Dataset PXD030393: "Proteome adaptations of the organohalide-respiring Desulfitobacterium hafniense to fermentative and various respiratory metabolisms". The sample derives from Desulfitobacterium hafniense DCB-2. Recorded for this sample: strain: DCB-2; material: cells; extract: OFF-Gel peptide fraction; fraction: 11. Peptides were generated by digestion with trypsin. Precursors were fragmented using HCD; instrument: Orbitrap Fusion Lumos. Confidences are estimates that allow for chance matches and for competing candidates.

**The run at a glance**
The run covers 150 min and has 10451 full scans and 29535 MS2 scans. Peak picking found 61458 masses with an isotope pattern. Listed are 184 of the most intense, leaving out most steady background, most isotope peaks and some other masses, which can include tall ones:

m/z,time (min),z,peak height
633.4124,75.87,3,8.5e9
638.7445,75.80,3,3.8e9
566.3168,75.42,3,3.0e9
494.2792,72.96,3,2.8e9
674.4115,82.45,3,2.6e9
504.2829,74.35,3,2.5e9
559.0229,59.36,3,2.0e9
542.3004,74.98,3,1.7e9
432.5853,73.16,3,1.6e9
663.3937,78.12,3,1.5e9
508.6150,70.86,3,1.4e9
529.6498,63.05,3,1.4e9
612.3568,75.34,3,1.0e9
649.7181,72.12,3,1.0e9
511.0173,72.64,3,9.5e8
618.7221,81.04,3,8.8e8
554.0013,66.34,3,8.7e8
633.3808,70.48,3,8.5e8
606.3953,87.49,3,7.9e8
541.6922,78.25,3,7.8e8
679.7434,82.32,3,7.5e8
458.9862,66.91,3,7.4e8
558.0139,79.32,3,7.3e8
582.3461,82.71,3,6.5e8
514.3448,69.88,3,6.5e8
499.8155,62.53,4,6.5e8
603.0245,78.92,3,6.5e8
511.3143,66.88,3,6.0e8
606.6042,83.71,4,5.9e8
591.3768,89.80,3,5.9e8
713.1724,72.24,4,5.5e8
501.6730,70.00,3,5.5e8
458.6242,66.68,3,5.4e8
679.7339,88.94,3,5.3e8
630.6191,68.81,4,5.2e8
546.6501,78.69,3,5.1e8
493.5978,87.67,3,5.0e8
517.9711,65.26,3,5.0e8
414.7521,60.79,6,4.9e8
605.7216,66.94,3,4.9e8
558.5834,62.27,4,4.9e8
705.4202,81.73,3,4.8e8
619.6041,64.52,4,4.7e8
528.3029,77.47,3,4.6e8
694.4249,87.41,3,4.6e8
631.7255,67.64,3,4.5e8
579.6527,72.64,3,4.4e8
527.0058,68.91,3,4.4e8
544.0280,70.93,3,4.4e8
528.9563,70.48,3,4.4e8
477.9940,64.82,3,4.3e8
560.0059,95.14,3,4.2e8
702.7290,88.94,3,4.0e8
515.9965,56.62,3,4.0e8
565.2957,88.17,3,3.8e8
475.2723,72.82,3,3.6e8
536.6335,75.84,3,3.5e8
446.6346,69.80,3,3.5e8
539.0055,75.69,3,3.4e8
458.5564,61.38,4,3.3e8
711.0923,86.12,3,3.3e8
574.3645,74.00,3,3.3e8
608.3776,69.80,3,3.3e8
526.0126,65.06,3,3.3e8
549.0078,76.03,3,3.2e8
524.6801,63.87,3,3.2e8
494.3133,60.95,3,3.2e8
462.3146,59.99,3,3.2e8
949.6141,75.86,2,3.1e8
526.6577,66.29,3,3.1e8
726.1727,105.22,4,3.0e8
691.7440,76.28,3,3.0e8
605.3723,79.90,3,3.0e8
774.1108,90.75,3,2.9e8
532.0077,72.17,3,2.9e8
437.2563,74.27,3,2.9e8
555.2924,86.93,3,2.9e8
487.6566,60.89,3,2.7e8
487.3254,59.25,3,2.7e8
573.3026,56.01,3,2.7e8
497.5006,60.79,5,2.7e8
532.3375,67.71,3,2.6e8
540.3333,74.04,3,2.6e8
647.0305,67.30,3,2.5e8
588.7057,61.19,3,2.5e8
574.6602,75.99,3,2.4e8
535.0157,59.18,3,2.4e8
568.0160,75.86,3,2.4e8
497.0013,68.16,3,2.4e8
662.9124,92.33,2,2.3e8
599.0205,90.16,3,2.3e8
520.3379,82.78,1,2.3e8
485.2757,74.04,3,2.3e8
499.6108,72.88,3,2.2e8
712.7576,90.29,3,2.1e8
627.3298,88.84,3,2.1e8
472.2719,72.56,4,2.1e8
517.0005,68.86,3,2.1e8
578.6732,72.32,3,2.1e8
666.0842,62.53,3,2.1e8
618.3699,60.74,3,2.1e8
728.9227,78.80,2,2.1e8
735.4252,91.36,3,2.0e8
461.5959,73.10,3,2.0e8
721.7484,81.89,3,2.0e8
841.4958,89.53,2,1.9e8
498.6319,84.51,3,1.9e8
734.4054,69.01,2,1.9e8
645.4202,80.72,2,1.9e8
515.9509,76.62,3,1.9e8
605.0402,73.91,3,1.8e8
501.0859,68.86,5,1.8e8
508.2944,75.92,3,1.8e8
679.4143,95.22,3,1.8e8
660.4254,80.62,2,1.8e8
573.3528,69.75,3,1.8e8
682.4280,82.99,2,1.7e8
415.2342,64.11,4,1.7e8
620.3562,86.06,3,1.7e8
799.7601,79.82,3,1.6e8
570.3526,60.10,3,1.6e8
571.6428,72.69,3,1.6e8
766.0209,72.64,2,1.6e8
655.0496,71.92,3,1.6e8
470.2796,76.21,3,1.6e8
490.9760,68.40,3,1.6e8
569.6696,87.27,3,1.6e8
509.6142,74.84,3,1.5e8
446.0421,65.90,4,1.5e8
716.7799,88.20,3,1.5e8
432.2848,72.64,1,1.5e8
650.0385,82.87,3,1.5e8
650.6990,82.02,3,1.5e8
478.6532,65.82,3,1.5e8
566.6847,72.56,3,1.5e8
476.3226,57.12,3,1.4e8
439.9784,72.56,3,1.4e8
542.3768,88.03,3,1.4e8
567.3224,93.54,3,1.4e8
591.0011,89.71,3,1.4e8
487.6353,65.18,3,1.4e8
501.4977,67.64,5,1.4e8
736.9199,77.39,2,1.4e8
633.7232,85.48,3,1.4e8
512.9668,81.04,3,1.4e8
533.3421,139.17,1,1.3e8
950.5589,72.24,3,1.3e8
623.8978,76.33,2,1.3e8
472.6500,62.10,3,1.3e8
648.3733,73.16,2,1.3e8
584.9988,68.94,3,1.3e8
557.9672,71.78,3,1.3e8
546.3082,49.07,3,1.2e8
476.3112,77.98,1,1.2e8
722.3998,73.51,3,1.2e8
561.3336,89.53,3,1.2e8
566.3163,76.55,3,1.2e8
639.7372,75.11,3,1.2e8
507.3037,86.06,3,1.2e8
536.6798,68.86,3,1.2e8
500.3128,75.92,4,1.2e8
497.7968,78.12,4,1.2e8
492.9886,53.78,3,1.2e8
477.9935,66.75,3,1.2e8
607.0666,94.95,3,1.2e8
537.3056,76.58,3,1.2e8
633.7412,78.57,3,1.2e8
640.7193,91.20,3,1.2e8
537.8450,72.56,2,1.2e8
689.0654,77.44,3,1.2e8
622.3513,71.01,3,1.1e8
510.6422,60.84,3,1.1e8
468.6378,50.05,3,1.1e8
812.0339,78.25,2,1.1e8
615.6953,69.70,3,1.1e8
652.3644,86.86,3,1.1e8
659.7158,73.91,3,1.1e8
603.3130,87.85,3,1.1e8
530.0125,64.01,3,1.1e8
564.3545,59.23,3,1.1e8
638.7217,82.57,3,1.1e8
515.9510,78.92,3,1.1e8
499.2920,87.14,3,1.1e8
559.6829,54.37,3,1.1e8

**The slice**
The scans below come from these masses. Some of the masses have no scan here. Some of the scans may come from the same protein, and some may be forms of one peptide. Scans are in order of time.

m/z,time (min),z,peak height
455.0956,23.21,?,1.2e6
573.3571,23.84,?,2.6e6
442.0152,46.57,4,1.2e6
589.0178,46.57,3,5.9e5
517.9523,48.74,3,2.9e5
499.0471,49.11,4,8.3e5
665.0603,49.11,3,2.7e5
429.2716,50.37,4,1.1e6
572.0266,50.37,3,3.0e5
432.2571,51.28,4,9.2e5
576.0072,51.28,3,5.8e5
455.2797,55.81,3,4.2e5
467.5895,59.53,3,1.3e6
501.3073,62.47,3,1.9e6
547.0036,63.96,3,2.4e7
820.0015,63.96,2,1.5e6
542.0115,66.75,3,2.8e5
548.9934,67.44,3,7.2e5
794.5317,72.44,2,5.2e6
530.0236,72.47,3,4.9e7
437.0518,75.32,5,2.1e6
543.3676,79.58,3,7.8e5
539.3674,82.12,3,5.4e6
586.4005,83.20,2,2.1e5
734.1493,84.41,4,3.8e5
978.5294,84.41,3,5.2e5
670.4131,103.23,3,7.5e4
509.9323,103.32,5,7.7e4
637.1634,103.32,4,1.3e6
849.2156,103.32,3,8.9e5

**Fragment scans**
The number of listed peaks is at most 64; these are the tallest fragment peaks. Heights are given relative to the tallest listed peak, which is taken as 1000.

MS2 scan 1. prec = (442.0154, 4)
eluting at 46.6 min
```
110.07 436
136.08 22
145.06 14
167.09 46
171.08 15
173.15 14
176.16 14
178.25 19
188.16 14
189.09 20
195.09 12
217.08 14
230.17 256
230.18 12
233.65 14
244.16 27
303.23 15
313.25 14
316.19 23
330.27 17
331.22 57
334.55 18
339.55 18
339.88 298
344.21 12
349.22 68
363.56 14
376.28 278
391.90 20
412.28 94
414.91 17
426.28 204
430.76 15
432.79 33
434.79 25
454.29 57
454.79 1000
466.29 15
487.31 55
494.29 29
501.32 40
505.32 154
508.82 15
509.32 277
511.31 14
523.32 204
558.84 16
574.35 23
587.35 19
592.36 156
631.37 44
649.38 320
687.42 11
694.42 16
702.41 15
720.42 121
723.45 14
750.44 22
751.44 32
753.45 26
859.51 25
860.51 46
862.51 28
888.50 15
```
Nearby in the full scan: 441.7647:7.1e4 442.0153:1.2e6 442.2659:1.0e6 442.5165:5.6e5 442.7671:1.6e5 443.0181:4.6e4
Ion assignments:
m/z 376.28: y1 +K(tmt)
m/z 505.32: y2 +E
m/z 592.36: y3 +S
m/z 649.38: y4 +G
m/z 720.42: y5 +A
m/z 331.22: b1 +(tmt)-T
m/z 494.29: b2 +Y
m/z 426.28: b3 2+ +K(tmt)
m/z 454.79: b4 2+ +G
m/z 523.32: b5 2+ +H
m/z 349.22: b5 3+
m/z 558.84: b6 2+ +A
m/z 587.35: b7 2+ +G
m/z 391.90: b7 3+
m/z 487.31: y2-H2O
m/z 244.16: y2-H2O 2+
m/z 574.35: y3-H2O
m/z 631.37: y4-H2O
m/z 316.19: y4-H2O 2+
m/z 702.41: y5-H2O
m/z 303.23: a1
m/z 466.29: a2
m/z 145.06: internal GS
m/z 167.09: internal GH-CO
m/z 189.09: internal SE-CO
m/z 195.09: internal GH
m/z 217.08: internal SE
m/z 110.07: immonium H
m/z 136.08: immonium Y
m/z 230.17: cleaved tag
Proposed peptide: (tmt)-TYK(tmt)GHAGSEK(tmt)
Estimated confidence: near certain
Source protein: Small ribosomal subunit protein uS19 (rpsS, B8G1X0)

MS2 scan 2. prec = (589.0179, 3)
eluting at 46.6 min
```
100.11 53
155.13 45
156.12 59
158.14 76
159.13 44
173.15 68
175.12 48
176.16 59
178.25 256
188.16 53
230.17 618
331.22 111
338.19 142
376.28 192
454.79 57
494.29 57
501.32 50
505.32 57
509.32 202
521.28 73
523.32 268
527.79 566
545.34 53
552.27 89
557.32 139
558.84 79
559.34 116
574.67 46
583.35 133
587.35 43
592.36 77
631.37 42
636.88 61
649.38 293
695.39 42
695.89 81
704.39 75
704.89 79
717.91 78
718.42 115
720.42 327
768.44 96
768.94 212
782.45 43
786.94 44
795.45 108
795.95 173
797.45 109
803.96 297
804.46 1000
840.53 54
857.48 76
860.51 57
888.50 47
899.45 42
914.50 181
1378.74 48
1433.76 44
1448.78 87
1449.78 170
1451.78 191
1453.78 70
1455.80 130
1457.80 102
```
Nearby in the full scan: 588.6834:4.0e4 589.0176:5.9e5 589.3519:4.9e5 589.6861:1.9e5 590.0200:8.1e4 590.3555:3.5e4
The same neutral mass as scan 1, at another charge and at about the same time. The peaks in common include that scan's b5 2+, b6 2+, b7 2+, y1, y2, y3, y4 and y5.
Ion assignments:
m/z 376.28: y1 +K(tmt)
m/z 505.32: y2 +E
m/z 592.36: y3 +S
m/z 649.38: y4 +G
m/z 720.42: y5 +A
m/z 857.48: y6 +H
m/z 914.50: y7 +G
m/z 717.91: y9 2+ +YK(tmt)
m/z 331.22: b1 +(tmt)-T
m/z 494.29: b2 +Y
m/z 454.79: b4 2+ +K(tmt)G
m/z 523.32: b5 2+ +H
m/z 558.84: b6 2+ +A
m/z 587.35: b7 2+ +G
m/z 695.39: b9 2+ +SE
m/z 631.37: y4-H2O
m/z 230.17: cleaved tag
m/z 718.42: y9 2+ isotope
Proposed peptide: (tmt)-TYK(tmt)GHAGSEK(tmt)
Estimated confidence: near certain
Source protein: Small ribosomal subunit protein uS19 (rpsS, B8G1X0)

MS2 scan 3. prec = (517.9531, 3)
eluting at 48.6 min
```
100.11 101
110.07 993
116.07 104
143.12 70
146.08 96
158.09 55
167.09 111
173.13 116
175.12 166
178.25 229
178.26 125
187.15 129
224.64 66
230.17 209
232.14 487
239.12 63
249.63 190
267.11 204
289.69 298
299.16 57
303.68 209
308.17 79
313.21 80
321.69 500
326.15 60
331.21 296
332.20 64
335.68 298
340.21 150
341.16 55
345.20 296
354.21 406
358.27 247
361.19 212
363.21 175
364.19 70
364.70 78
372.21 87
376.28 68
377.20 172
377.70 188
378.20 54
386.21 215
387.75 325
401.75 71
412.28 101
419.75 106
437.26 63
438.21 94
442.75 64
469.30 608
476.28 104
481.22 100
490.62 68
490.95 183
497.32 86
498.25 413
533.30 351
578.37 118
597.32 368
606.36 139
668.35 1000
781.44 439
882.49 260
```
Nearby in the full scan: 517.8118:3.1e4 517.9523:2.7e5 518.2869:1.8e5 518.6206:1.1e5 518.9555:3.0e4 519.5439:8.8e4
Ion assignments:
m/z 175.12: y1 +R
m/z 232.14: y2 +G
m/z 361.19: y3 +E
m/z 498.25: y4 +H
m/z 249.63: y4 2+
m/z 597.32: y5 +V
m/z 299.16: y5 2+
m/z 668.35: y6 +A
m/z 781.44: y7 +I
m/z 882.49: y8 +T
m/z 377.20: b1 +(tmt)-M(ox)
m/z 476.28: b2 +V
m/z 533.30: b3 +G
m/z 335.68: b4 2+ +H
m/z 386.21: b5 2+ +T
m/z 442.75: b6 2+ +I
m/z 158.09: y1-NH3
m/z 481.22: y4-NH3
m/z 412.28: b2-CH4SO
m/z 469.30: b3-CH4SO
m/z 606.36: b4-CH4SO
m/z 239.12: internal HT
m/z 267.11: internal HE
m/z 308.17: internal AVH
m/z 110.07: immonium H
m/z 230.17: cleaved tag
Proposed peptide: (tmt)-M(ox)VGHTIAVHEGR
Estimated confidence: near certain
Source protein: Small ribosomal subunit protein uS19 (rpsS, B8G1X0)

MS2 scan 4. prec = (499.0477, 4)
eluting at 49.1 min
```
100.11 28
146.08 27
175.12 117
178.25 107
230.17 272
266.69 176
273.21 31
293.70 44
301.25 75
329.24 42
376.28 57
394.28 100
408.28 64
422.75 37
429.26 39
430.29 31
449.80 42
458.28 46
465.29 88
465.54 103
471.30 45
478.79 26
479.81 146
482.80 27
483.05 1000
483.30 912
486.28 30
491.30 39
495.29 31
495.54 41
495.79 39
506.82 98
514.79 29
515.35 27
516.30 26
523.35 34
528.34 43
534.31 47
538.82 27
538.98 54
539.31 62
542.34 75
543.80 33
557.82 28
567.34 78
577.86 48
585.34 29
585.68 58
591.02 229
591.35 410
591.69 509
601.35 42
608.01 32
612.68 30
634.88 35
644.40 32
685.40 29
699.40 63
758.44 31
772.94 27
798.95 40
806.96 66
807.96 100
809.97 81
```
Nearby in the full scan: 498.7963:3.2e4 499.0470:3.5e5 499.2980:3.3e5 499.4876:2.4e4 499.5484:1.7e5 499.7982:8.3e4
Ion assignments:
m/z 175.12: y1 +R
m/z 266.69: y2 2+ +K(tmt)
m/z 516.30: y7 2+
m/z 329.24: b1 +(tmt)-V
m/z 458.28: b2 +E
m/z 408.28: b3 2+ +K(tmt)
m/z 538.82: b5 2+ +M(ox)N
m/z 515.35: y2-NH3
m/z 644.40: y3-NH3
m/z 758.44: y4-NH3
m/z 301.25: a1
m/z 430.29: a2
m/z 483.05: prec-CH4SO 4+
m/z 230.17: cleaved tag
m/z 483.30: prec-CH4SO 4+ isotope
Proposed peptide: (tmt)-VEK(tmt)M(ox)NAANEK(tmt)R
Estimated confidence: very likely
Source protein: Small ribosomal subunit protein uS19 (rpsS, B8G1X0)

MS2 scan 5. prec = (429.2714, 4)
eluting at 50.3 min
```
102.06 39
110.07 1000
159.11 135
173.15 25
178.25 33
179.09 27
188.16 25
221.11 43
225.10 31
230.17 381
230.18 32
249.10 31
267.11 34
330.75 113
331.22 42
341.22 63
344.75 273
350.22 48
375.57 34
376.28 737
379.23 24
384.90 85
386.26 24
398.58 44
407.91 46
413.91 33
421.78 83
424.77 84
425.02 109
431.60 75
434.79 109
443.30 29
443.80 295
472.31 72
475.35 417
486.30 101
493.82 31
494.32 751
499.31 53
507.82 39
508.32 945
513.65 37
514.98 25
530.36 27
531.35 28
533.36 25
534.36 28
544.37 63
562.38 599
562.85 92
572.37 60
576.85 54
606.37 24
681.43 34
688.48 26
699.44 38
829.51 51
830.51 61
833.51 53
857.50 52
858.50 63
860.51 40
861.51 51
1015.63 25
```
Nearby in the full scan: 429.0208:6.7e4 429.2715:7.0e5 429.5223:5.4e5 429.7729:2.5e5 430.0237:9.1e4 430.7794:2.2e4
Ion assignments:
m/z 376.28: y1 +K(tmt)
m/z 475.35: y2 +V
m/z 562.38: y3 +S
m/z 699.44: y4 +H
m/z 350.22: y4 2+
m/z 331.22: b1 +(tmt)-T
m/z 688.48: b2 +K(tmt)
m/z 344.75: b2 2+
m/z 443.80: b4 2+ +PT
m/z 1015.63: b5 +Q(deam)
m/z 508.32: b5 2+
m/z 576.85: b6 2+ +H
m/z 384.90: b6 3+
m/z 413.91: b7 3+ +S
m/z 544.37: y3-H2O
m/z 681.43: y4-H2O
m/z 341.22: y4-H2O 2+
m/z 434.79: b4-H2O 2+
m/z 499.31: b5-H2O 2+
m/z 424.77: prec-H2O 4+
m/z 225.10: internal HS
m/z 267.11: internal Q(deam)H
m/z 110.07: immonium H
m/z 230.17: cleaved tag
m/z 425.02: prec-H2O 4+ isotope
Proposed peptide: (tmt)-TK(tmt)PTQ(deam)HSVK(tmt)
Estimated confidence: near certain
Source protein: CTP synthase (pyrG, Q24MK9)

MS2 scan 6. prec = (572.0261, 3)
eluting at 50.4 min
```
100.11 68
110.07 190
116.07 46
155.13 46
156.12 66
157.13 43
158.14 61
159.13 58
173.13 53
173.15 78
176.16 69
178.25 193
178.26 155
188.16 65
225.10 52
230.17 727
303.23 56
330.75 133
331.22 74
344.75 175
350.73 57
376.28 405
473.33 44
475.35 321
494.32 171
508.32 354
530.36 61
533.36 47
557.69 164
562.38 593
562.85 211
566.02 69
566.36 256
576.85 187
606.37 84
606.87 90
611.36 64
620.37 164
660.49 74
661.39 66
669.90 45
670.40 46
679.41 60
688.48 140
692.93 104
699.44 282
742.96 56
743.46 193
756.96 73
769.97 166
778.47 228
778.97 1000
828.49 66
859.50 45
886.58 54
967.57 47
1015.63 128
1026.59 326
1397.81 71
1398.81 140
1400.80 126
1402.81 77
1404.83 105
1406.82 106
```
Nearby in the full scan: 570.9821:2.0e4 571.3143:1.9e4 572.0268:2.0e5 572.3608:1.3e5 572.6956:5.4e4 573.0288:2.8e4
The same neutral mass as scan 5, at another charge and at about the same time. The peaks in common include that scan's b2 2+, b5, b5 2+, b6 2+, y1, y2, y3 and y4.
Ion assignments:
m/z 376.28: y1 +K(tmt)
m/z 475.35: y2 +V
m/z 562.38: y3 +S
m/z 699.44: y4 +H
m/z 828.49: y5 +Q(deam)
m/z 1026.59: y7 +PT
m/z 331.22: b1 +(tmt)-T
m/z 688.48: b2 +K(tmt)
m/z 344.75: b2 2+
m/z 886.58: b4 +PT
m/z 1015.63: b5 +Q(deam)
m/z 508.32: b5 2+
m/z 576.85: b6 2+ +H
m/z 620.37: b7 2+ +S
m/z 669.90: b8 2+ +V
m/z 611.36: b7-H2O 2+
m/z 303.23: a1
m/z 660.49: a2
m/z 566.02: prec-H2O 3+
m/z 110.07: immonium H
m/z 230.17: cleaved tag
m/z 670.40: b8 2+ isotope
Proposed peptide: (tmt)-TK(tmt)PTQ(deam)HSVK(tmt)
Estimated confidence: near certain
Source protein: CTP synthase (pyrG, Q24MK9)

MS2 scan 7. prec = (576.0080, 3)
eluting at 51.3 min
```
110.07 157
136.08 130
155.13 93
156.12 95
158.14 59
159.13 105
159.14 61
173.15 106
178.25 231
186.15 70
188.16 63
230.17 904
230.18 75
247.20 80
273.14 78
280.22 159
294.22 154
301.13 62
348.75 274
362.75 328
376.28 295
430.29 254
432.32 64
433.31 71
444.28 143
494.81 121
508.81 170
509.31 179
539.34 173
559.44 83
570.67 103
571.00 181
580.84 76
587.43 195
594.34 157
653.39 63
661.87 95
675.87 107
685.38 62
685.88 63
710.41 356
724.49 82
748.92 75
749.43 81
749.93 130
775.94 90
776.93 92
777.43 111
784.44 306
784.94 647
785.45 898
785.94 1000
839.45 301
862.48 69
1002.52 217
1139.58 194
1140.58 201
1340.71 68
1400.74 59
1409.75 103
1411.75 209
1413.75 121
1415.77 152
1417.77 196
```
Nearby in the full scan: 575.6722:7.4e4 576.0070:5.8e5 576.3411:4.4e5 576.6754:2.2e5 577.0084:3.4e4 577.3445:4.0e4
Ion assignments:
m/z 376.28: y1 +K(tmt)
m/z 539.34: y2 +Y
m/z 653.39: y3 +N
m/z 710.41: y4 +G
m/z 839.45: y5 +E
m/z 1002.52: y6 +Y
m/z 1139.58: y7 +H
m/z 587.43: b1 +(tmt)-K(tmt)
m/z 294.22: b1 2+
m/z 724.49: b2 +H
m/z 362.75: b2 2+
m/z 444.28: b3 2+ +Y
m/z 508.81: b4 2+ +E
m/z 594.34: b6 2+ +GN
m/z 675.87: b7 2+ +Y
m/z 559.44: a1
m/z 110.07: immonium H
m/z 136.08: immonium Y
m/z 230.17: cleaved tag
m/z 509.31: b4 2+ isotope
m/z 1140.58: y7 isotope
Proposed peptide: (tmt)-K(tmt)HYEGNYK(tmt)
Estimated confidence: near certain
Source protein: DNA-directed DNA polymerase (Dhaf_0061, B8FY25)

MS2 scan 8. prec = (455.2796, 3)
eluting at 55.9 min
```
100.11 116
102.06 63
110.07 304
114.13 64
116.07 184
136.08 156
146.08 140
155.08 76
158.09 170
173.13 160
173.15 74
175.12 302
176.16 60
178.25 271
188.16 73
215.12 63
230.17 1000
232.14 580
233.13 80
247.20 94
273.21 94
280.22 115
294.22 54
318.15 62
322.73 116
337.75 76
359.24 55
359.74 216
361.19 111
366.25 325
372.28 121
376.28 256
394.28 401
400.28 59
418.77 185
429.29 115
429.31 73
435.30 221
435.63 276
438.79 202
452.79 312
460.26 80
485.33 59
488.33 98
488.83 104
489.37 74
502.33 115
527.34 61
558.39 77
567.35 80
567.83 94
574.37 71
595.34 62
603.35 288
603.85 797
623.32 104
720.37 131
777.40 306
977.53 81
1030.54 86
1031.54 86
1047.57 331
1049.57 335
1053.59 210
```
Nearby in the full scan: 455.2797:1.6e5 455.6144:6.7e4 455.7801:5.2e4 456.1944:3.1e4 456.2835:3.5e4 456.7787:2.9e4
Ion assignments:
m/z 175.12: y1 +R
m/z 232.14: y2 +G
m/z 361.19: y3 +E
m/z 460.26: y4 +V
m/z 623.32: y5 +Y
m/z 720.37: y6 +P
m/z 777.40: y7 +G
m/z 294.22: b1 2+ +(tmt)-K(tmt)
m/z 322.73: b2 2+ +G
m/z 452.79: b4 2+ +PY
m/z 502.33: b5 2+ +V
m/z 158.09: y1-NH3
m/z 215.12: y2-NH3
m/z 318.15: internal GPY
m/z 102.06: immonium E
m/z 136.08: immonium Y
m/z 230.17: cleaved tag
Proposed peptide: (tmt)-K(tmt)GPYVEGR
Estimated confidence: near certain
Source protein: Small ribosomal subunit protein uS19 (rpsS, B8G1X0)

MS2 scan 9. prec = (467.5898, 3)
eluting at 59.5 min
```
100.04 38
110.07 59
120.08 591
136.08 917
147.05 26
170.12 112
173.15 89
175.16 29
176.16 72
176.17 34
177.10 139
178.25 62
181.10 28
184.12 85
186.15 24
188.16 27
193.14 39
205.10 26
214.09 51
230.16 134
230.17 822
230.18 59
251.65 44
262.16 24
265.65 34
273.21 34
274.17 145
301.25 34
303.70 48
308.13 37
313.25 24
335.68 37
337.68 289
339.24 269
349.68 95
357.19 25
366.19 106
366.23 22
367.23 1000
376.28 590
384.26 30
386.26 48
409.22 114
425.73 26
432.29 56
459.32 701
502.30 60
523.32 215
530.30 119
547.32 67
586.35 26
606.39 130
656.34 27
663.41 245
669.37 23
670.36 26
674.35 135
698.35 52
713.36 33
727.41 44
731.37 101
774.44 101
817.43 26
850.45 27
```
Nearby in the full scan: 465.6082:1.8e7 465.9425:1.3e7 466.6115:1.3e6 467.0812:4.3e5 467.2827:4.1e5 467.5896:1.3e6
Ion assignments: nothing assigned
Proposed peptide: none found

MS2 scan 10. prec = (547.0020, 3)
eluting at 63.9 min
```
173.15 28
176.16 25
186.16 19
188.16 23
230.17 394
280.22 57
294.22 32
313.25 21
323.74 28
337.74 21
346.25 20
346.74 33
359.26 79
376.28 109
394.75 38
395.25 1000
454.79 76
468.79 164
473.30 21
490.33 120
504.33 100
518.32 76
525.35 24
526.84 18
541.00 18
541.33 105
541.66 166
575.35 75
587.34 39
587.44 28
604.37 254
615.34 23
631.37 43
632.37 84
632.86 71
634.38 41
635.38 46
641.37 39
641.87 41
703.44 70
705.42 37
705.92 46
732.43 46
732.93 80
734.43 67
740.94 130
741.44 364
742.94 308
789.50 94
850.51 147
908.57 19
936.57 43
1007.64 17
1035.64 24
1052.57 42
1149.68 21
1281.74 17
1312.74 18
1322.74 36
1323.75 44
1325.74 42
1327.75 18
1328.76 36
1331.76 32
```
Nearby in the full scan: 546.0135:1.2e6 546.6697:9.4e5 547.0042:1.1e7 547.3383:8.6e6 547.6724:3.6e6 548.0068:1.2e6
Ion assignments:
m/z 376.28: y1 +K(tmt)
m/z 490.33: y2 +N
m/z 604.37: y3 +N
m/z 703.44: y4 +V
m/z 850.51: y5 +F
m/z 1052.57: y7 +SD
m/z 587.44: b1 +(tmt)-K(tmt)
m/z 294.22: b1 2+
m/z 337.74: b2 2+ +S
m/z 789.50: b3 +D
m/z 395.25: b3 2+
m/z 936.57: b4 +F
m/z 468.79: b4 2+
m/z 1035.64: b5 +V
m/z 518.32: b5 2+
m/z 1149.68: b6 +N
m/z 575.35: b6 2+
m/z 632.37: b7 2+ +N
m/z 473.30: y2-NH3
m/z 587.34: y3-NH3
m/z 908.57: a4
m/z 1007.64: a5
m/z 541.00: prec-H2O 3+
m/z 541.33: prec-NH3 3+
m/z 230.17: cleaved tag
m/z 541.66: prec-NH3 3+ isotope
Proposed peptide: (tmt)-K(tmt)SDFVNNK(tmt)
Estimated confidence: near certain
Source protein: Geranylgeranyl pyrophosphate synthase-like protein (Dhaf_0098, B8FY62)

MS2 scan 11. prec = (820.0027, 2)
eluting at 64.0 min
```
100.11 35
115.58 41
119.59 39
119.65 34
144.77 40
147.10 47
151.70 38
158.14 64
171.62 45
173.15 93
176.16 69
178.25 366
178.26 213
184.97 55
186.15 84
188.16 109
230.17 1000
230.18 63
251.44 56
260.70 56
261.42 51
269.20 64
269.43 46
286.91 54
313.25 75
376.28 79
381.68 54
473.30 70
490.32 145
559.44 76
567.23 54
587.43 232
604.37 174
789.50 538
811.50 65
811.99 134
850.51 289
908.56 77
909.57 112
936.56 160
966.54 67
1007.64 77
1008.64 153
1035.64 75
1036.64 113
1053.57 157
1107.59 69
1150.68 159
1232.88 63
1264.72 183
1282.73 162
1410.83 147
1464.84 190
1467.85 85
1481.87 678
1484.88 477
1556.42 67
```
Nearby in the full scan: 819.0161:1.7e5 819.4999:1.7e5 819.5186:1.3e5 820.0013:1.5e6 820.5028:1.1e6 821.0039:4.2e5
The same neutral mass as scan 10, in a different charge state and at about the same time. Shared peaks include scan 10's b1, b3, b4, b5, y1, y2, y3 and y5.
Ion assignments:
m/z 376.28: y1 +K(tmt)
m/z 490.32: y2 +N
m/z 604.37: y3 +N
m/z 850.51: y5 +FV
m/z 587.43: b1 +(tmt)-K(tmt)
m/z 789.50: b3 +SD
m/z 936.56: b4 +F
m/z 1035.64: b5 +V
m/z 473.30: y2-NH3
m/z 559.44: a1
m/z 908.56: a4
m/z 1007.64: a5
m/z 230.17: cleaved tag
Proposed peptide: (tmt)-K(tmt)SDFVNNK(tmt)
Estimated confidence: near certain
Source protein: Geranylgeranyl pyrophosphate synthase-like protein (Dhaf_0098, B8FY62)

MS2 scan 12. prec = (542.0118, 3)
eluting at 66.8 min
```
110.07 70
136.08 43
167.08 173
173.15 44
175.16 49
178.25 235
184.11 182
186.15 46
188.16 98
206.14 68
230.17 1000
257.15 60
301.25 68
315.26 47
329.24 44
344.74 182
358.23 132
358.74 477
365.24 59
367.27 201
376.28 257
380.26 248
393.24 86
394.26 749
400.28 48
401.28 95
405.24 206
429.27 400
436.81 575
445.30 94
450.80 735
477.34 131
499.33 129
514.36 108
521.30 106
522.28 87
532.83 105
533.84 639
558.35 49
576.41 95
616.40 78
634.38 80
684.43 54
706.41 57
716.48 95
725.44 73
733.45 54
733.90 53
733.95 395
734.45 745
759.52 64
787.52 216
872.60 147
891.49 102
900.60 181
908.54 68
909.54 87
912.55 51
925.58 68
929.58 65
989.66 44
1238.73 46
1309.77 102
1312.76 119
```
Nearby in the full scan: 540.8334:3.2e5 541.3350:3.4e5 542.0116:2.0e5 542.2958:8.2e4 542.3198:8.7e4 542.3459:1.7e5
Ion assignments:
m/z 376.28: y1 +K(tmt)
m/z 367.27: y2 2+ +K(tmt)
m/z 989.66: y5 +AAN
m/z 616.40: y7 2+ +Q(deam)I
m/z 393.24: b1 +(tmt)-Y
m/z 522.28: b2 +Q(deam)
m/z 706.41: b4 +IA
m/z 891.49: b6 +AN
m/z 365.24: a1
m/z 136.08: immonium Y
m/z 230.17: cleaved tag
Proposed peptide: (tmt)-YQ(deam)IAANK(tmt)K(tmt)
Estimated confidence: toss-up
Other candidates: (tmt)-YQIAAN(deam)K(tmt)K(tmt), long shot
The doubt is over which residue is modified.
Source protein: Extracellular solute-binding protein family 5 (Dhaf_0337, B8G0Y5), if the peptide is right

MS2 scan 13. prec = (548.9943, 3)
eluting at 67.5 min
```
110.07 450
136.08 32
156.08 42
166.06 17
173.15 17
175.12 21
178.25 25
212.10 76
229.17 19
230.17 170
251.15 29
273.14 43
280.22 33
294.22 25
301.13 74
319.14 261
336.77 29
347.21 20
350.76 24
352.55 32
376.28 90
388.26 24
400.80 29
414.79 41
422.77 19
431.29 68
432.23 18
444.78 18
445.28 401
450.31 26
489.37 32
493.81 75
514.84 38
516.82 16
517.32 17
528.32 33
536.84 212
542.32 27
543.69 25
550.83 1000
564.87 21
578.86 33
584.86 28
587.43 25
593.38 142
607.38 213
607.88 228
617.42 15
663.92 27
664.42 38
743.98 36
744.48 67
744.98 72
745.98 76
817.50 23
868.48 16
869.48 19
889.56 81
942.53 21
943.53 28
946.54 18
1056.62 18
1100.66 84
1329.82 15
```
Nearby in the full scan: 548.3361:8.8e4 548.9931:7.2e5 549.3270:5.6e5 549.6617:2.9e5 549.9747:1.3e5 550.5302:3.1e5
Ion assignments:
m/z 319.14: y2 +HY
m/z 432.23: y3 +I
m/z 587.43: b1 +(tmt)-K(tmt)
m/z 294.22: b1 2+
m/z 388.26: b3 2+ +TS
m/z 889.56: b4 +N
m/z 445.28: b4 2+
m/z 493.81: b5 2+ +P
m/z 1100.66: b6 +N
m/z 550.83: b6 2+
m/z 607.38: b7 2+ +I
m/z 663.92: b8 2+ +I
m/z 301.13: y2-H2O
m/z 542.32: b6-NH3 2+
m/z 212.10: internal NP
m/z 251.15: internal IH
m/z 110.07: immonium H
m/z 136.08: immonium Y
m/z 230.17: cleaved tag
m/z 607.88: b7 2+ isotope
m/z 664.42: b8 2+ isotope
Proposed peptide: (tmt)-K(tmt)TSNPNIIHY
Estimated confidence: near certain
Source protein: HTH OST-type domain-containing protein (Dhaf_2652, B8FW66)

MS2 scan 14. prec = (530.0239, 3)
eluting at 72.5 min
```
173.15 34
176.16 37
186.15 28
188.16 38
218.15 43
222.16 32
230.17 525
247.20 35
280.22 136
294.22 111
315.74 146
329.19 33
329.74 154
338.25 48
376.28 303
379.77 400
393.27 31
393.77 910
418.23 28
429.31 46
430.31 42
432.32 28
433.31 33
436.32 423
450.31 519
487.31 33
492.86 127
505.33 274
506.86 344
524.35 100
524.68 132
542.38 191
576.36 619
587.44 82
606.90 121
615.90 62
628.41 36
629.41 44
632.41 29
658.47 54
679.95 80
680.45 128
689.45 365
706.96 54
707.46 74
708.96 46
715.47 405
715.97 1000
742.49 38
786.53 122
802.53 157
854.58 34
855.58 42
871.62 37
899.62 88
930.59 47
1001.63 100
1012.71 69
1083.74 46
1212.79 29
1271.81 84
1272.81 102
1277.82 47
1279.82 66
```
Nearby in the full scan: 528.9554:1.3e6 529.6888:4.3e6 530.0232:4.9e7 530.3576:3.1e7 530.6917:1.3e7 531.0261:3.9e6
Ion assignments:
m/z 376.28: y1 +K(tmt)
m/z 505.33: y2 +E
m/z 576.36: y3 +A
m/z 689.45: y4 +L
m/z 802.53: y5 +L
m/z 930.59: y6 +Q
m/z 1001.63: y7 +A
m/z 587.44: b1 +(tmt)-K(tmt)
m/z 294.22: b1 2+
m/z 658.47: b2 +A
m/z 329.74: b2 2+
m/z 786.53: b3 +Q
m/z 393.77: b3 2+
m/z 899.62: b4 +L
m/z 450.31: b4 2+
m/z 1012.71: b5 +L
m/z 506.86: b5 2+
m/z 1083.74: b6 +A
m/z 542.38: b6 2+
m/z 1212.79: b7 +E
m/z 606.90: b7 2+
m/z 487.31: y2-H2O
m/z 871.62: a4
m/z 524.35: prec-NH3 3+
m/z 230.17: cleaved tag
m/z 524.68: prec-NH3 3+ isotope
Proposed peptide: (tmt)-K(tmt)AQLLAEK(tmt)
Estimated confidence: near certain
Source protein: Ribonucleoside-diphosphate reductase (Dhaf_0267, B8G0R6)

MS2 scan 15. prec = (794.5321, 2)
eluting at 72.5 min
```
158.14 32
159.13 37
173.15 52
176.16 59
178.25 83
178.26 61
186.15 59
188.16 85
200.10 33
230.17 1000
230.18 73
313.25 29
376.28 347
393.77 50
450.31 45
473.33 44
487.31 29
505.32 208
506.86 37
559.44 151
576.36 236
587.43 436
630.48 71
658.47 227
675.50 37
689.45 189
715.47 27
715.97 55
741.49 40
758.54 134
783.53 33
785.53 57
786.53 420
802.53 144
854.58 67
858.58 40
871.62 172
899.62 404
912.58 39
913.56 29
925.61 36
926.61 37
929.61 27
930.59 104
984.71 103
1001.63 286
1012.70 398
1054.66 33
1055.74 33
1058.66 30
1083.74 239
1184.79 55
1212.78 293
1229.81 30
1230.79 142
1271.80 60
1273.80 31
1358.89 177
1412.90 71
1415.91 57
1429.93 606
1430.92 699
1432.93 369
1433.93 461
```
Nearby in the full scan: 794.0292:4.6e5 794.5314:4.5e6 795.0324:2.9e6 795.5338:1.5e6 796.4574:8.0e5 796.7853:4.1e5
The same neutral mass as scan 14, at another charge and at about the same time. The peaks in common include that scan's b7, y1, y2, y3, y4, y5, y6 and y7.
Ion assignments:
m/z 376.28: y1 +K(tmt)
m/z 505.32: y2 +E
m/z 576.36: y3 +A
m/z 689.45: y4 +L
m/z 802.53: y5 +L
m/z 930.59: y6 +Q
m/z 1001.63: y7 +A
m/z 587.43: b1 +(tmt)-K(tmt)
m/z 658.47: b2 +A
m/z 786.53: b3 +Q
m/z 899.62: b4 +L
m/z 450.31: b4 2+
m/z 1012.70: b5 +L
m/z 506.86: b5 2+
m/z 1083.74: b6 +A
m/z 1212.78: b7 +E
m/z 487.31: y2-H2O
m/z 912.58: y6-H2O
m/z 913.56: y6-NH3
m/z 559.44: a1
m/z 630.48: a2
m/z 758.54: a3
m/z 871.62: a4
m/z 984.71: a5
m/z 1055.74: a6
m/z 1184.79: a7
m/z 785.53: prec-H2O 2+
m/z 200.10: internal AQ
m/z 230.17: cleaved tag
Proposed peptide: (tmt)-K(tmt)AQLLAEK(tmt)
Estimated confidence: near certain
Source protein: Ribonucleoside-diphosphate reductase (Dhaf_0267, B8G0R6)

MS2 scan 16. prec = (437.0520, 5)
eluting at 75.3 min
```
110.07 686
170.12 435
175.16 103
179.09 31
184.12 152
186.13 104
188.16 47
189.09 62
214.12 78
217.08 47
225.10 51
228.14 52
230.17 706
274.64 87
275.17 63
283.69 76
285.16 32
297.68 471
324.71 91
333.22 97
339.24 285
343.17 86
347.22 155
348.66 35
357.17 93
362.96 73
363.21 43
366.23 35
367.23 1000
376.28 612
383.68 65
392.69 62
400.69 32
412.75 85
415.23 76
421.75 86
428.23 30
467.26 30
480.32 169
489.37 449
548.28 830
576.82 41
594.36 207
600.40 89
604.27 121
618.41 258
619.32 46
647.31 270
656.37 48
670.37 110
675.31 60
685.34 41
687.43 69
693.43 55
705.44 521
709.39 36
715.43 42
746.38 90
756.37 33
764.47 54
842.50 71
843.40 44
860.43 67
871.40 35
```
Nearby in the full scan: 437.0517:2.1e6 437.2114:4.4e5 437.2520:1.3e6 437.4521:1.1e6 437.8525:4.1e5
Ion assignments:
m/z 709.39: y10 2+
m/z 367.23: b1 +(tmt)-H
m/z 184.12: b1 2+
m/z 480.32: b2 +L
m/z 594.36: b3 +N
m/z 297.68: b3 2+
m/z 693.43: b4 +V
m/z 347.22: b4 2+
m/z 764.47: b5 +A
m/z 339.24: a1
m/z 285.16: internal NVA
m/z 600.40: internal EIK(tmt)
m/z 687.43: internal SEIK(tmt)
m/z 110.07: immonium H
m/z 230.17: cleaved tag
Proposed peptide: (tmt)-HLNVAYHSEIK(tmt)SLDP
Estimated confidence: toss-up
Source protein: Extracellular solute-binding protein family 5 (Dhaf_0337, B8G0Y5), if the peptide is right

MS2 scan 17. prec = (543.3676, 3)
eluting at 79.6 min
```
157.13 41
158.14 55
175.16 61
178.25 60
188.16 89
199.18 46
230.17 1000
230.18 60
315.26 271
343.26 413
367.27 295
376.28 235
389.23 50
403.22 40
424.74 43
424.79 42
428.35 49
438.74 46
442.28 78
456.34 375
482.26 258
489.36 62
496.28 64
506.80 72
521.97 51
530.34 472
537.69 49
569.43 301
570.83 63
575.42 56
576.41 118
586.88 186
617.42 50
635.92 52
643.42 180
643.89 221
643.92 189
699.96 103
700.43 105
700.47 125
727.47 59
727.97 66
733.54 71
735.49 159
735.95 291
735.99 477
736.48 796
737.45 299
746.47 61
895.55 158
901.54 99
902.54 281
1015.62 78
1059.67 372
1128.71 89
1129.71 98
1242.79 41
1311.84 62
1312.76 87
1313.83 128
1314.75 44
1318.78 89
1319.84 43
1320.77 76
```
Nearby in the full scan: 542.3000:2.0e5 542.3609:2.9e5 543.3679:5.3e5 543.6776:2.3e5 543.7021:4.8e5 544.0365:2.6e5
Ion assignments:
m/z 376.28: y1 +K(tmt)
m/z 733.54: y2 +K(tmt)
m/z 367.27: y2 2+
m/z 424.79: y3 2+ +D
m/z 1059.67: y5 +PN
m/z 530.34: y5 2+
m/z 586.88: y6 2+ +L
m/z 643.42: y7 2+ +I
m/z 343.26: b1 +(tmt)-I
m/z 456.34: b2 +I
m/z 569.43: b3 +L
m/z 895.55: b6 +PND
m/z 315.26: a1
m/z 428.35: a2
m/z 537.69: prec-NH3 3+
m/z 230.17: cleaved tag
m/z 643.92: y7 2+ isotope
Proposed peptide: (tmt)-IILPNDK(tmt)K(tmt)
Estimated confidence: near certain
Source protein: Sodium/sulphate symporter (Dhaf_3735, B8FRJ1)

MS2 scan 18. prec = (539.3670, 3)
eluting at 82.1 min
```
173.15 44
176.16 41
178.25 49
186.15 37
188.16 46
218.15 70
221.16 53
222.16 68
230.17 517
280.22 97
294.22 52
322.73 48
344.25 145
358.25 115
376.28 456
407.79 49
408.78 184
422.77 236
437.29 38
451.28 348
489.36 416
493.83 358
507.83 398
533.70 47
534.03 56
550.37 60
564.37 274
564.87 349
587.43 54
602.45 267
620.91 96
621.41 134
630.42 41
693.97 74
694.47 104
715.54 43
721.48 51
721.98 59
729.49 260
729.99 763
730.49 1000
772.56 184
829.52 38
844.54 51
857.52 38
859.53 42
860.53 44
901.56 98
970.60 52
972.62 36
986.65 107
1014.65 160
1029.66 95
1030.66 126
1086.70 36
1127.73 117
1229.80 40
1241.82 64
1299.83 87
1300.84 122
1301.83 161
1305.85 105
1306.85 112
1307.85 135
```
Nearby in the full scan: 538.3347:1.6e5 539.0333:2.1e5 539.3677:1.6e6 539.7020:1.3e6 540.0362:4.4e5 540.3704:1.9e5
Ion assignments:
m/z 376.28: y1 +K(tmt)
m/z 489.36: y2 +L
m/z 602.45: y3 +L
m/z 715.54: y4 +L
m/z 772.56: y5 +G
m/z 1029.66: y8 +GAE
m/z 587.43: b1 +(tmt)-K(tmt)
m/z 294.22: b1 2+
m/z 322.73: b2 2+ +G
m/z 358.25: b3 2+ +A
m/z 844.54: b4 +E
m/z 422.77: b4 2+
m/z 901.56: b5 +G
m/z 451.28: b5 2+
m/z 1014.65: b6 +L
m/z 507.83: b6 2+
m/z 1127.73: b7 +L
m/z 564.37: b7 2+
m/z 620.91: b8 2+ +L
m/z 986.65: a6
m/z 230.17: cleaved tag
m/z 564.87: b7 2+ isotope
m/z 621.41: b8 2+ isotope
Proposed peptide: (tmt)-K(tmt)GAEGLLLK(tmt)
Estimated confidence: near certain
Source protein: Stage 0 sporulation protein A homolog (Dhaf_0100, B8FY64)

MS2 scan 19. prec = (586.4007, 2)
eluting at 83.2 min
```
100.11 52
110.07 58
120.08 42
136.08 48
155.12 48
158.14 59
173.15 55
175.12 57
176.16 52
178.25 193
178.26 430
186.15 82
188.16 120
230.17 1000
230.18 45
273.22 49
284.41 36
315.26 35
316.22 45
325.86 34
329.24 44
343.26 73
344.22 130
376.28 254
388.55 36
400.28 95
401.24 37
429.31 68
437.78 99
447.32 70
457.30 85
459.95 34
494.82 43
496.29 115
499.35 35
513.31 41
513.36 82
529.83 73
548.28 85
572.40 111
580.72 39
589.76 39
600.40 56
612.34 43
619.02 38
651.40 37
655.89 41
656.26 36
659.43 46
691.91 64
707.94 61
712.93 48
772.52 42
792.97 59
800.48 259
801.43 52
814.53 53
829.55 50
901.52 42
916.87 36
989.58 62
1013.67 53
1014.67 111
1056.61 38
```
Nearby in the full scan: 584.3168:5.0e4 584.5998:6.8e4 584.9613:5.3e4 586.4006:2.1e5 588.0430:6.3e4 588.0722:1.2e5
Ion assignments:
m/z 376.28: y1 +K(tmt)
m/z 572.40: y3 +PV
m/z 659.43: y4 +S
m/z 772.52: y5 +I
m/z 829.55: y6 +G
m/z 343.26: b1 +(tmt)-L
m/z 400.28: b2 +G
m/z 513.36: b3 +I
m/z 600.40: b4 +S
m/z 315.26: a1
m/z 230.17: cleaved tag
Proposed peptide: (tmt)-LGISPVK(tmt)
Estimated confidence: very likely
Source protein: CTP synthase (pyrG, Q24MK9)

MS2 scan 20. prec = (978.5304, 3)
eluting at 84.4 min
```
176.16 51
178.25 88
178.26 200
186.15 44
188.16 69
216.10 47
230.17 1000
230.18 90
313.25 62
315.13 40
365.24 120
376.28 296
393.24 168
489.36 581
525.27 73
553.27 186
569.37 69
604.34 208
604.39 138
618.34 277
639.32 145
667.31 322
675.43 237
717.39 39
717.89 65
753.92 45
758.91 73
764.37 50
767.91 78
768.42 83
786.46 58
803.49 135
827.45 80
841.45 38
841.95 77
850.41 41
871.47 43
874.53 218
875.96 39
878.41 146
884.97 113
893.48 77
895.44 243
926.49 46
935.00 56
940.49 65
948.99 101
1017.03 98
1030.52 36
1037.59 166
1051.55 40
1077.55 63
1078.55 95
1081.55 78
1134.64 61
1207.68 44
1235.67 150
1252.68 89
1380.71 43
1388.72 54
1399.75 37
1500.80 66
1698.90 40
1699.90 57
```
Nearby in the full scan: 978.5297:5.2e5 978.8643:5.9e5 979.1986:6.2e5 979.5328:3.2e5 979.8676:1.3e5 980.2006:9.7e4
Ion assignments:
m/z 376.28: y1 +K(tmt)
m/z 489.36: y2 +L
m/z 604.39: y3 +D
m/z 675.43: y4 +A
m/z 803.49: y5 +Q
m/z 874.53: y6 +A
m/z 1037.59: y7 +Y
m/z 1252.68: y9 +SQ
m/z 1399.75: y10 +F
m/z 1500.80: y11 +T
m/z 1698.90: y13 +PT
m/z 393.24: b1 +(tmt)-Y
m/z 553.27: b2 +C(cam)
m/z 667.31: b3 +N
m/z 764.37: b4 +P
m/z 878.41: b5 +N
m/z 1235.67: b6 +K(tmt)
m/z 618.34: b6 2+
m/z 717.39: b8 2+ +PT
m/z 767.91: b9 2+ +T
m/z 841.45: b10 2+ +F
m/z 884.97: b11 2+ +S
m/z 948.99: b12 2+ +Q
m/z 1030.52: b13 2+ +Y
m/z 786.46: y5-NH3
m/z 758.91: b9-H2O 2+
m/z 875.96: b11-H2O 2+
m/z 940.49: b12-NH3 2+
m/z 365.24: a1
m/z 525.27: a2
m/z 639.32: a3
m/z 850.41: a5
m/z 1207.68: a6
m/z 216.10: internal SQ
m/z 315.13: internal QAD
m/z 569.37: internal PNK(tmt)
m/z 230.17: cleaved tag
m/z 717.89: b8 2+ isotope
m/z 768.42: b9 2+ isotope
m/z 1699.90: y13 isotope
Proposed peptide: (tmt)-YC(cam)NPNK(tmt)PTTFSQYAQADLK(tmt)
Estimated confidence: near certain
Source protein: Uroporphyrinogen decarboxylase (URO-D) domain-containing protein (Dhaf_1897, B8FQP8)

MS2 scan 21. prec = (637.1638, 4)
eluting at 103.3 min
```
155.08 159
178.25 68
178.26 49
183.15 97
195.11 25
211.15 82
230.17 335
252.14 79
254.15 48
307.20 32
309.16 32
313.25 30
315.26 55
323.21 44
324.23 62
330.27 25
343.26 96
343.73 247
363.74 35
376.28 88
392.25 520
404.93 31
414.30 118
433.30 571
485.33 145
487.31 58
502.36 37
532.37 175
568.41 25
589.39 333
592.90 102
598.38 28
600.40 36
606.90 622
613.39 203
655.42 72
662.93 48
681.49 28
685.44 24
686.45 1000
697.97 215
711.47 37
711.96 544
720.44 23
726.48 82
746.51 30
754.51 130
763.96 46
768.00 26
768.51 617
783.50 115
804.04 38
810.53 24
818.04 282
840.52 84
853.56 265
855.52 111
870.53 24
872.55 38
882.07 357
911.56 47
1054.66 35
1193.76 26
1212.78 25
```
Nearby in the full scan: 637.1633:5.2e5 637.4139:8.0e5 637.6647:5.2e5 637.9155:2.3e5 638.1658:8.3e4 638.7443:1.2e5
Ion assignments:
m/z 376.28: y1 +K(tmt)
m/z 433.30: y2 +G
m/z 532.37: y3 +V
m/z 589.39: y4 +G
m/z 686.45: y5 +P
m/z 343.73: y5 2+
m/z 783.50: y6 +P
m/z 392.25: y6 2+
m/z 840.52: y7 +G
m/z 911.56: y8 +A
m/z 343.26: b1 +(tmt)-L
m/z 414.30: b2 +A
m/z 485.33: b3 +A
m/z 613.39: b4 +Q
m/z 726.48: b5 +L
m/z 855.52: b6 +E
m/z 1212.78: b7 +K(tmt)
m/z 606.90: b7 2+
m/z 655.42: b8 2+ +P
m/z 711.96: b9 2+ +I
m/z 768.51: b10 2+ +L
m/z 818.04: b11 2+ +V
m/z 853.56: b12 2+ +A
m/z 882.07: b13 2+ +G
m/z 598.38: b7-NH3 2+
m/z 315.26: a1
m/z 155.08: internal GP
m/z 183.15: internal PI-CO
m/z 195.11: internal PP
m/z 211.15: internal PI
m/z 252.14: internal GPP
m/z 254.15: internal PGV
m/z 309.16: internal GPPG
m/z 324.23: internal PIL
m/z 487.31: internal EK(tmt)
m/z 568.41: internal K(tmt)PI
m/z 600.40: internal LEK(tmt)
m/z 681.49: internal K(tmt)PIL
m/z 230.17: cleaved tag
Proposed peptide: (tmt)-LAAQLEK(tmt)PILVAGPPGVGK(tmt)
Estimated confidence: near certain
Source protein: ATPase associated with various cellular activities AAA_5 (Dhaf_4082, B8FT75)

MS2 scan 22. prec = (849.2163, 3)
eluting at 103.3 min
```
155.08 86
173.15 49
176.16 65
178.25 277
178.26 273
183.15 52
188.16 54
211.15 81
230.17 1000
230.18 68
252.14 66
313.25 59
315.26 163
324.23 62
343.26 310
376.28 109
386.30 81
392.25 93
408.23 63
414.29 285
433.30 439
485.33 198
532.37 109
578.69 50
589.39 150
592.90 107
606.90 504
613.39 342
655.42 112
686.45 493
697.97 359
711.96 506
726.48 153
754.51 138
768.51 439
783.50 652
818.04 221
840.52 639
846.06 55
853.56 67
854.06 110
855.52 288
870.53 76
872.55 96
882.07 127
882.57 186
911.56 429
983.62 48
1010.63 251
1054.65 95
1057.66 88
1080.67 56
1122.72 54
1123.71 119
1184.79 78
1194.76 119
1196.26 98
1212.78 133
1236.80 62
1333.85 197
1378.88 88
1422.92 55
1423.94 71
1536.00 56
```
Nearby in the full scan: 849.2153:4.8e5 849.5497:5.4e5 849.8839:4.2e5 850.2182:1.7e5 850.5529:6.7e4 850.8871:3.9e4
Same neutral mass as scan 21, at another charge and at about the same time. Shared peaks include scan 21's y2, y3, y4, y5, y6, y6 2+, y7 and y8.
Ion assignments:
m/z 376.28: y1 +K(tmt)
m/z 433.30: y2 +G
m/z 532.37: y3 +V
m/z 589.39: y4 +G
m/z 686.45: y5 +P
m/z 783.50: y6 +P
m/z 392.25: y6 2+
m/z 840.52: y7 +G
m/z 911.56: y8 +A
m/z 1010.63: y9 +V
m/z 1123.71: y10 +L
m/z 1236.80: y11 +I
m/z 1333.85: y12 +P
m/z 846.06: y13 2+ +K(tmt)
m/z 343.26: b1 +(tmt)-L
m/z 414.29: b2 +A
m/z 485.33: b3 +A
m/z 613.39: b4 +Q
m/z 726.48: b5 +L
m/z 855.52: b6 +E
m/z 1212.78: b7 +K(tmt)
m/z 606.90: b7 2+
m/z 655.42: b8 2+ +P
m/z 1422.92: b9 +I
m/z 711.96: b9 2+
m/z 1536.00: b10 +L
m/z 768.51: b10 2+
m/z 818.04: b11 2+ +V
m/z 853.56: b12 2+ +A
m/z 882.07: b13 2+ +G
m/z 1057.66: y17-H2O 2+
m/z 315.26: a1
m/z 386.30: a2
m/z 1184.79: a7
m/z 155.08: internal GP
m/z 183.15: internal PI-CO
m/z 211.15: internal PI
m/z 252.14: internal GPP
m/z 324.23: internal PIL
m/z 408.23: internal PPGVG
m/z 230.17: cleaved tag
m/z 854.06: b12 2+ isotope
m/z 882.57: b13 2+ isotope
Proposed peptide: (tmt)-LAAQLEK(tmt)PILVAGPPGVGK(tmt)
Estimated confidence: near certain
Source protein: ATPase associated with various cellular activities AAA_5 (Dhaf_4082, B8FT75)

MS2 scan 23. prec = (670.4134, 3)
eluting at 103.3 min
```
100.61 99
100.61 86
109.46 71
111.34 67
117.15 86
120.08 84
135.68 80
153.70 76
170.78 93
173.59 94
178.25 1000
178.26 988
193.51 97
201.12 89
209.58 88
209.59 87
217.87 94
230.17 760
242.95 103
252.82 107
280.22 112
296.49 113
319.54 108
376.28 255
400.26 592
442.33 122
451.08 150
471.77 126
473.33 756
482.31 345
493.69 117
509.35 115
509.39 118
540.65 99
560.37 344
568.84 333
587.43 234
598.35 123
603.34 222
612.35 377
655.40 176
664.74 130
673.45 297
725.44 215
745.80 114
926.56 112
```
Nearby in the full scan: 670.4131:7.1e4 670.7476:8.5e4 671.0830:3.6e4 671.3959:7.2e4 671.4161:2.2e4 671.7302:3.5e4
Ion assignments:
m/z 376.28: y1 +K(tmt)
m/z 473.33: y2 +P
m/z 560.37: y3 +S
m/z 673.45: y4 +L
m/z 587.43: b1 +(tmt)-K(tmt)
m/z 400.26: b3 2+ +PD
m/z 568.84: b5 2+ +FW(kyn)
m/z 612.35: b6 2+ +S
m/z 725.44: b8 2+ +IL
m/z 603.34: b6-H2O 2+
m/z 664.74: prec-NH3 3+
m/z 120.08: immonium F
m/z 230.17: cleaved tag
Proposed peptide: (tmt)-K(tmt)PDFW(kyn)SILSPK(tmt)
Estimated confidence: very likely
Source protein: pPIWI-RE three-gene island domain-containing protein (Dhaf_0646, B8FVS5)

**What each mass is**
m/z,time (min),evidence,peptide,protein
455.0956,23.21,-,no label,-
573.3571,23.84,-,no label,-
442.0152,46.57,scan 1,(tmt)-TYK(tmt)GHAGSEK(tmt),rpsS
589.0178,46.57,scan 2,(tmt)-TYK(tmt)GHAGSEK(tmt),rpsS
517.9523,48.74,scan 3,(tmt)-M(ox)VGHTIAVHEGR,rpsS
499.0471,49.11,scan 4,(tmt)-VEK(tmt)M(ox)NAANEK(tmt)R,rpsS
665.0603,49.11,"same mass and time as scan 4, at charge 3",(tmt)-VEK(tmt)M(ox)NAANEK(tmt)R,rpsS
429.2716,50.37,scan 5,(tmt)-TK(tmt)PTQ(deam)HSVK(tmt),pyrG
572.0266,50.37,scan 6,(tmt)-TK(tmt)PTQ(deam)HSVK(tmt),pyrG
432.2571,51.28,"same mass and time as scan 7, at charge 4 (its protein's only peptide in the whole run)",(tmt)-K(tmt)HYEGNYK(tmt),DNA-directed DNA polymerase (B8FY25) (rests on one peptide)
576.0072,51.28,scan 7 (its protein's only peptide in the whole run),(tmt)-K(tmt)HYEGNYK(tmt),DNA-directed DNA polymerase (B8FY25) (rests on one peptide)
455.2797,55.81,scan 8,(tmt)-K(tmt)GPYVEGR,rpsS
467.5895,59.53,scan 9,no label,-
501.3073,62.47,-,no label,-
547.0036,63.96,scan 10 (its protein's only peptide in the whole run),(tmt)-K(tmt)SDFVNNK(tmt),Geranylgeranyl pyrophosphate synthase-like protein (B8FY62) (rests on one peptide)
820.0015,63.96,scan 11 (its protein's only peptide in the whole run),(tmt)-K(tmt)SDFVNNK(tmt),Geranylgeranyl pyrophosphate synthase-like protein (B8FY62) (rests on one peptide)
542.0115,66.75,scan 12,(tmt)-YQ(deam)IAANK(tmt)K(tmt) (only a guess),"Extracellular solute-binding protein family 5 (B8G0Y5), if the peptide is right"
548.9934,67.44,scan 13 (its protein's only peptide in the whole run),(tmt)-K(tmt)TSNPNIIHY,HTH OST-type domain-containing protein (B8FW66) (rests on one peptide)
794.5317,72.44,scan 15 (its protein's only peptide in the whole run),(tmt)-K(tmt)AQLLAEK(tmt),Ribonucleoside-diphosphate reductase (B8G0R6) (rests on one peptide)
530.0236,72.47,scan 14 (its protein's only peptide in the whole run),(tmt)-K(tmt)AQLLAEK(tmt),Ribonucleoside-diphosphate reductase (B8G0R6) (rests on one peptide)
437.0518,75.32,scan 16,(tmt)-HLNVAYHSEIK(tmt)SLDP (only a guess),"Extracellular solute-binding protein family 5 (B8G0Y5), if the peptide is right"
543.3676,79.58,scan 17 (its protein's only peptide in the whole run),(tmt)-IILPNDK(tmt)K(tmt),Sodium/sulphate symporter (B8FRJ1) (rests on one peptide)
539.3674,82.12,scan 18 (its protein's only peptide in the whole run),(tmt)-K(tmt)GAEGLLLK(tmt),Stage 0 sporulation protein A homolog (B8FY64) (rests on one peptide)
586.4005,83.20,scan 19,(tmt)-LGISPVK(tmt),pyrG
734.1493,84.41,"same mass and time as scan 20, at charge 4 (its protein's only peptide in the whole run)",(tmt)-YC(cam)NPNK(tmt)PTTFSQYAQADLK(tmt),Uroporphyrinogen decarboxylase (URO-D) domain-containing protein (B8FQP8) (rests on one peptide)
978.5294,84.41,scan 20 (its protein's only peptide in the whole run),(tmt)-YC(cam)NPNK(tmt)PTTFSQYAQADLK(tmt),Uroporphyrinogen decarboxylase (URO-D) domain-containing protein (B8FQP8) (rests on one peptide)
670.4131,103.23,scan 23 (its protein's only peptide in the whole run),(tmt)-K(tmt)PDFW(kyn)SILSPK(tmt),pPIWI-RE three-gene island domain-containing protein (B8FVS5) (rests on one peptide)
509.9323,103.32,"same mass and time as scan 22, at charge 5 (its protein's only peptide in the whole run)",(tmt)-LAAQLEK(tmt)PILVAGPPGVGK(tmt),ATPase associated with various cellular activities AAA_5 (B8FT75) (rests on one peptide)
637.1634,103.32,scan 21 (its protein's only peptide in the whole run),(tmt)-LAAQLEK(tmt)PILVAGPPGVGK(tmt),ATPase associated with various cellular activities AAA_5 (B8FT75) (rests on one peptide)
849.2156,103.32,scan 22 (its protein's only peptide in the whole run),(tmt)-LAAQLEK(tmt)PILVAGPPGVGK(tmt),ATPase associated with various cellular activities AAA_5 (B8FT75) (rests on one peptide)

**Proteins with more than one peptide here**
- Scans 1, 2, 3, 4 and 8: 4 peptides of Small ribosomal subunit protein uS19 (rpsS, B8G1X0). These scans cover residues 7-14, 19-29, 44-55 and 79-88 of its 93 residues.
- Scans 5, 6 and 19: 2 peptides of CTP synthase (pyrG, Q24MK9). These scans cover residues 189-197 and 433-439 of its 532 residues.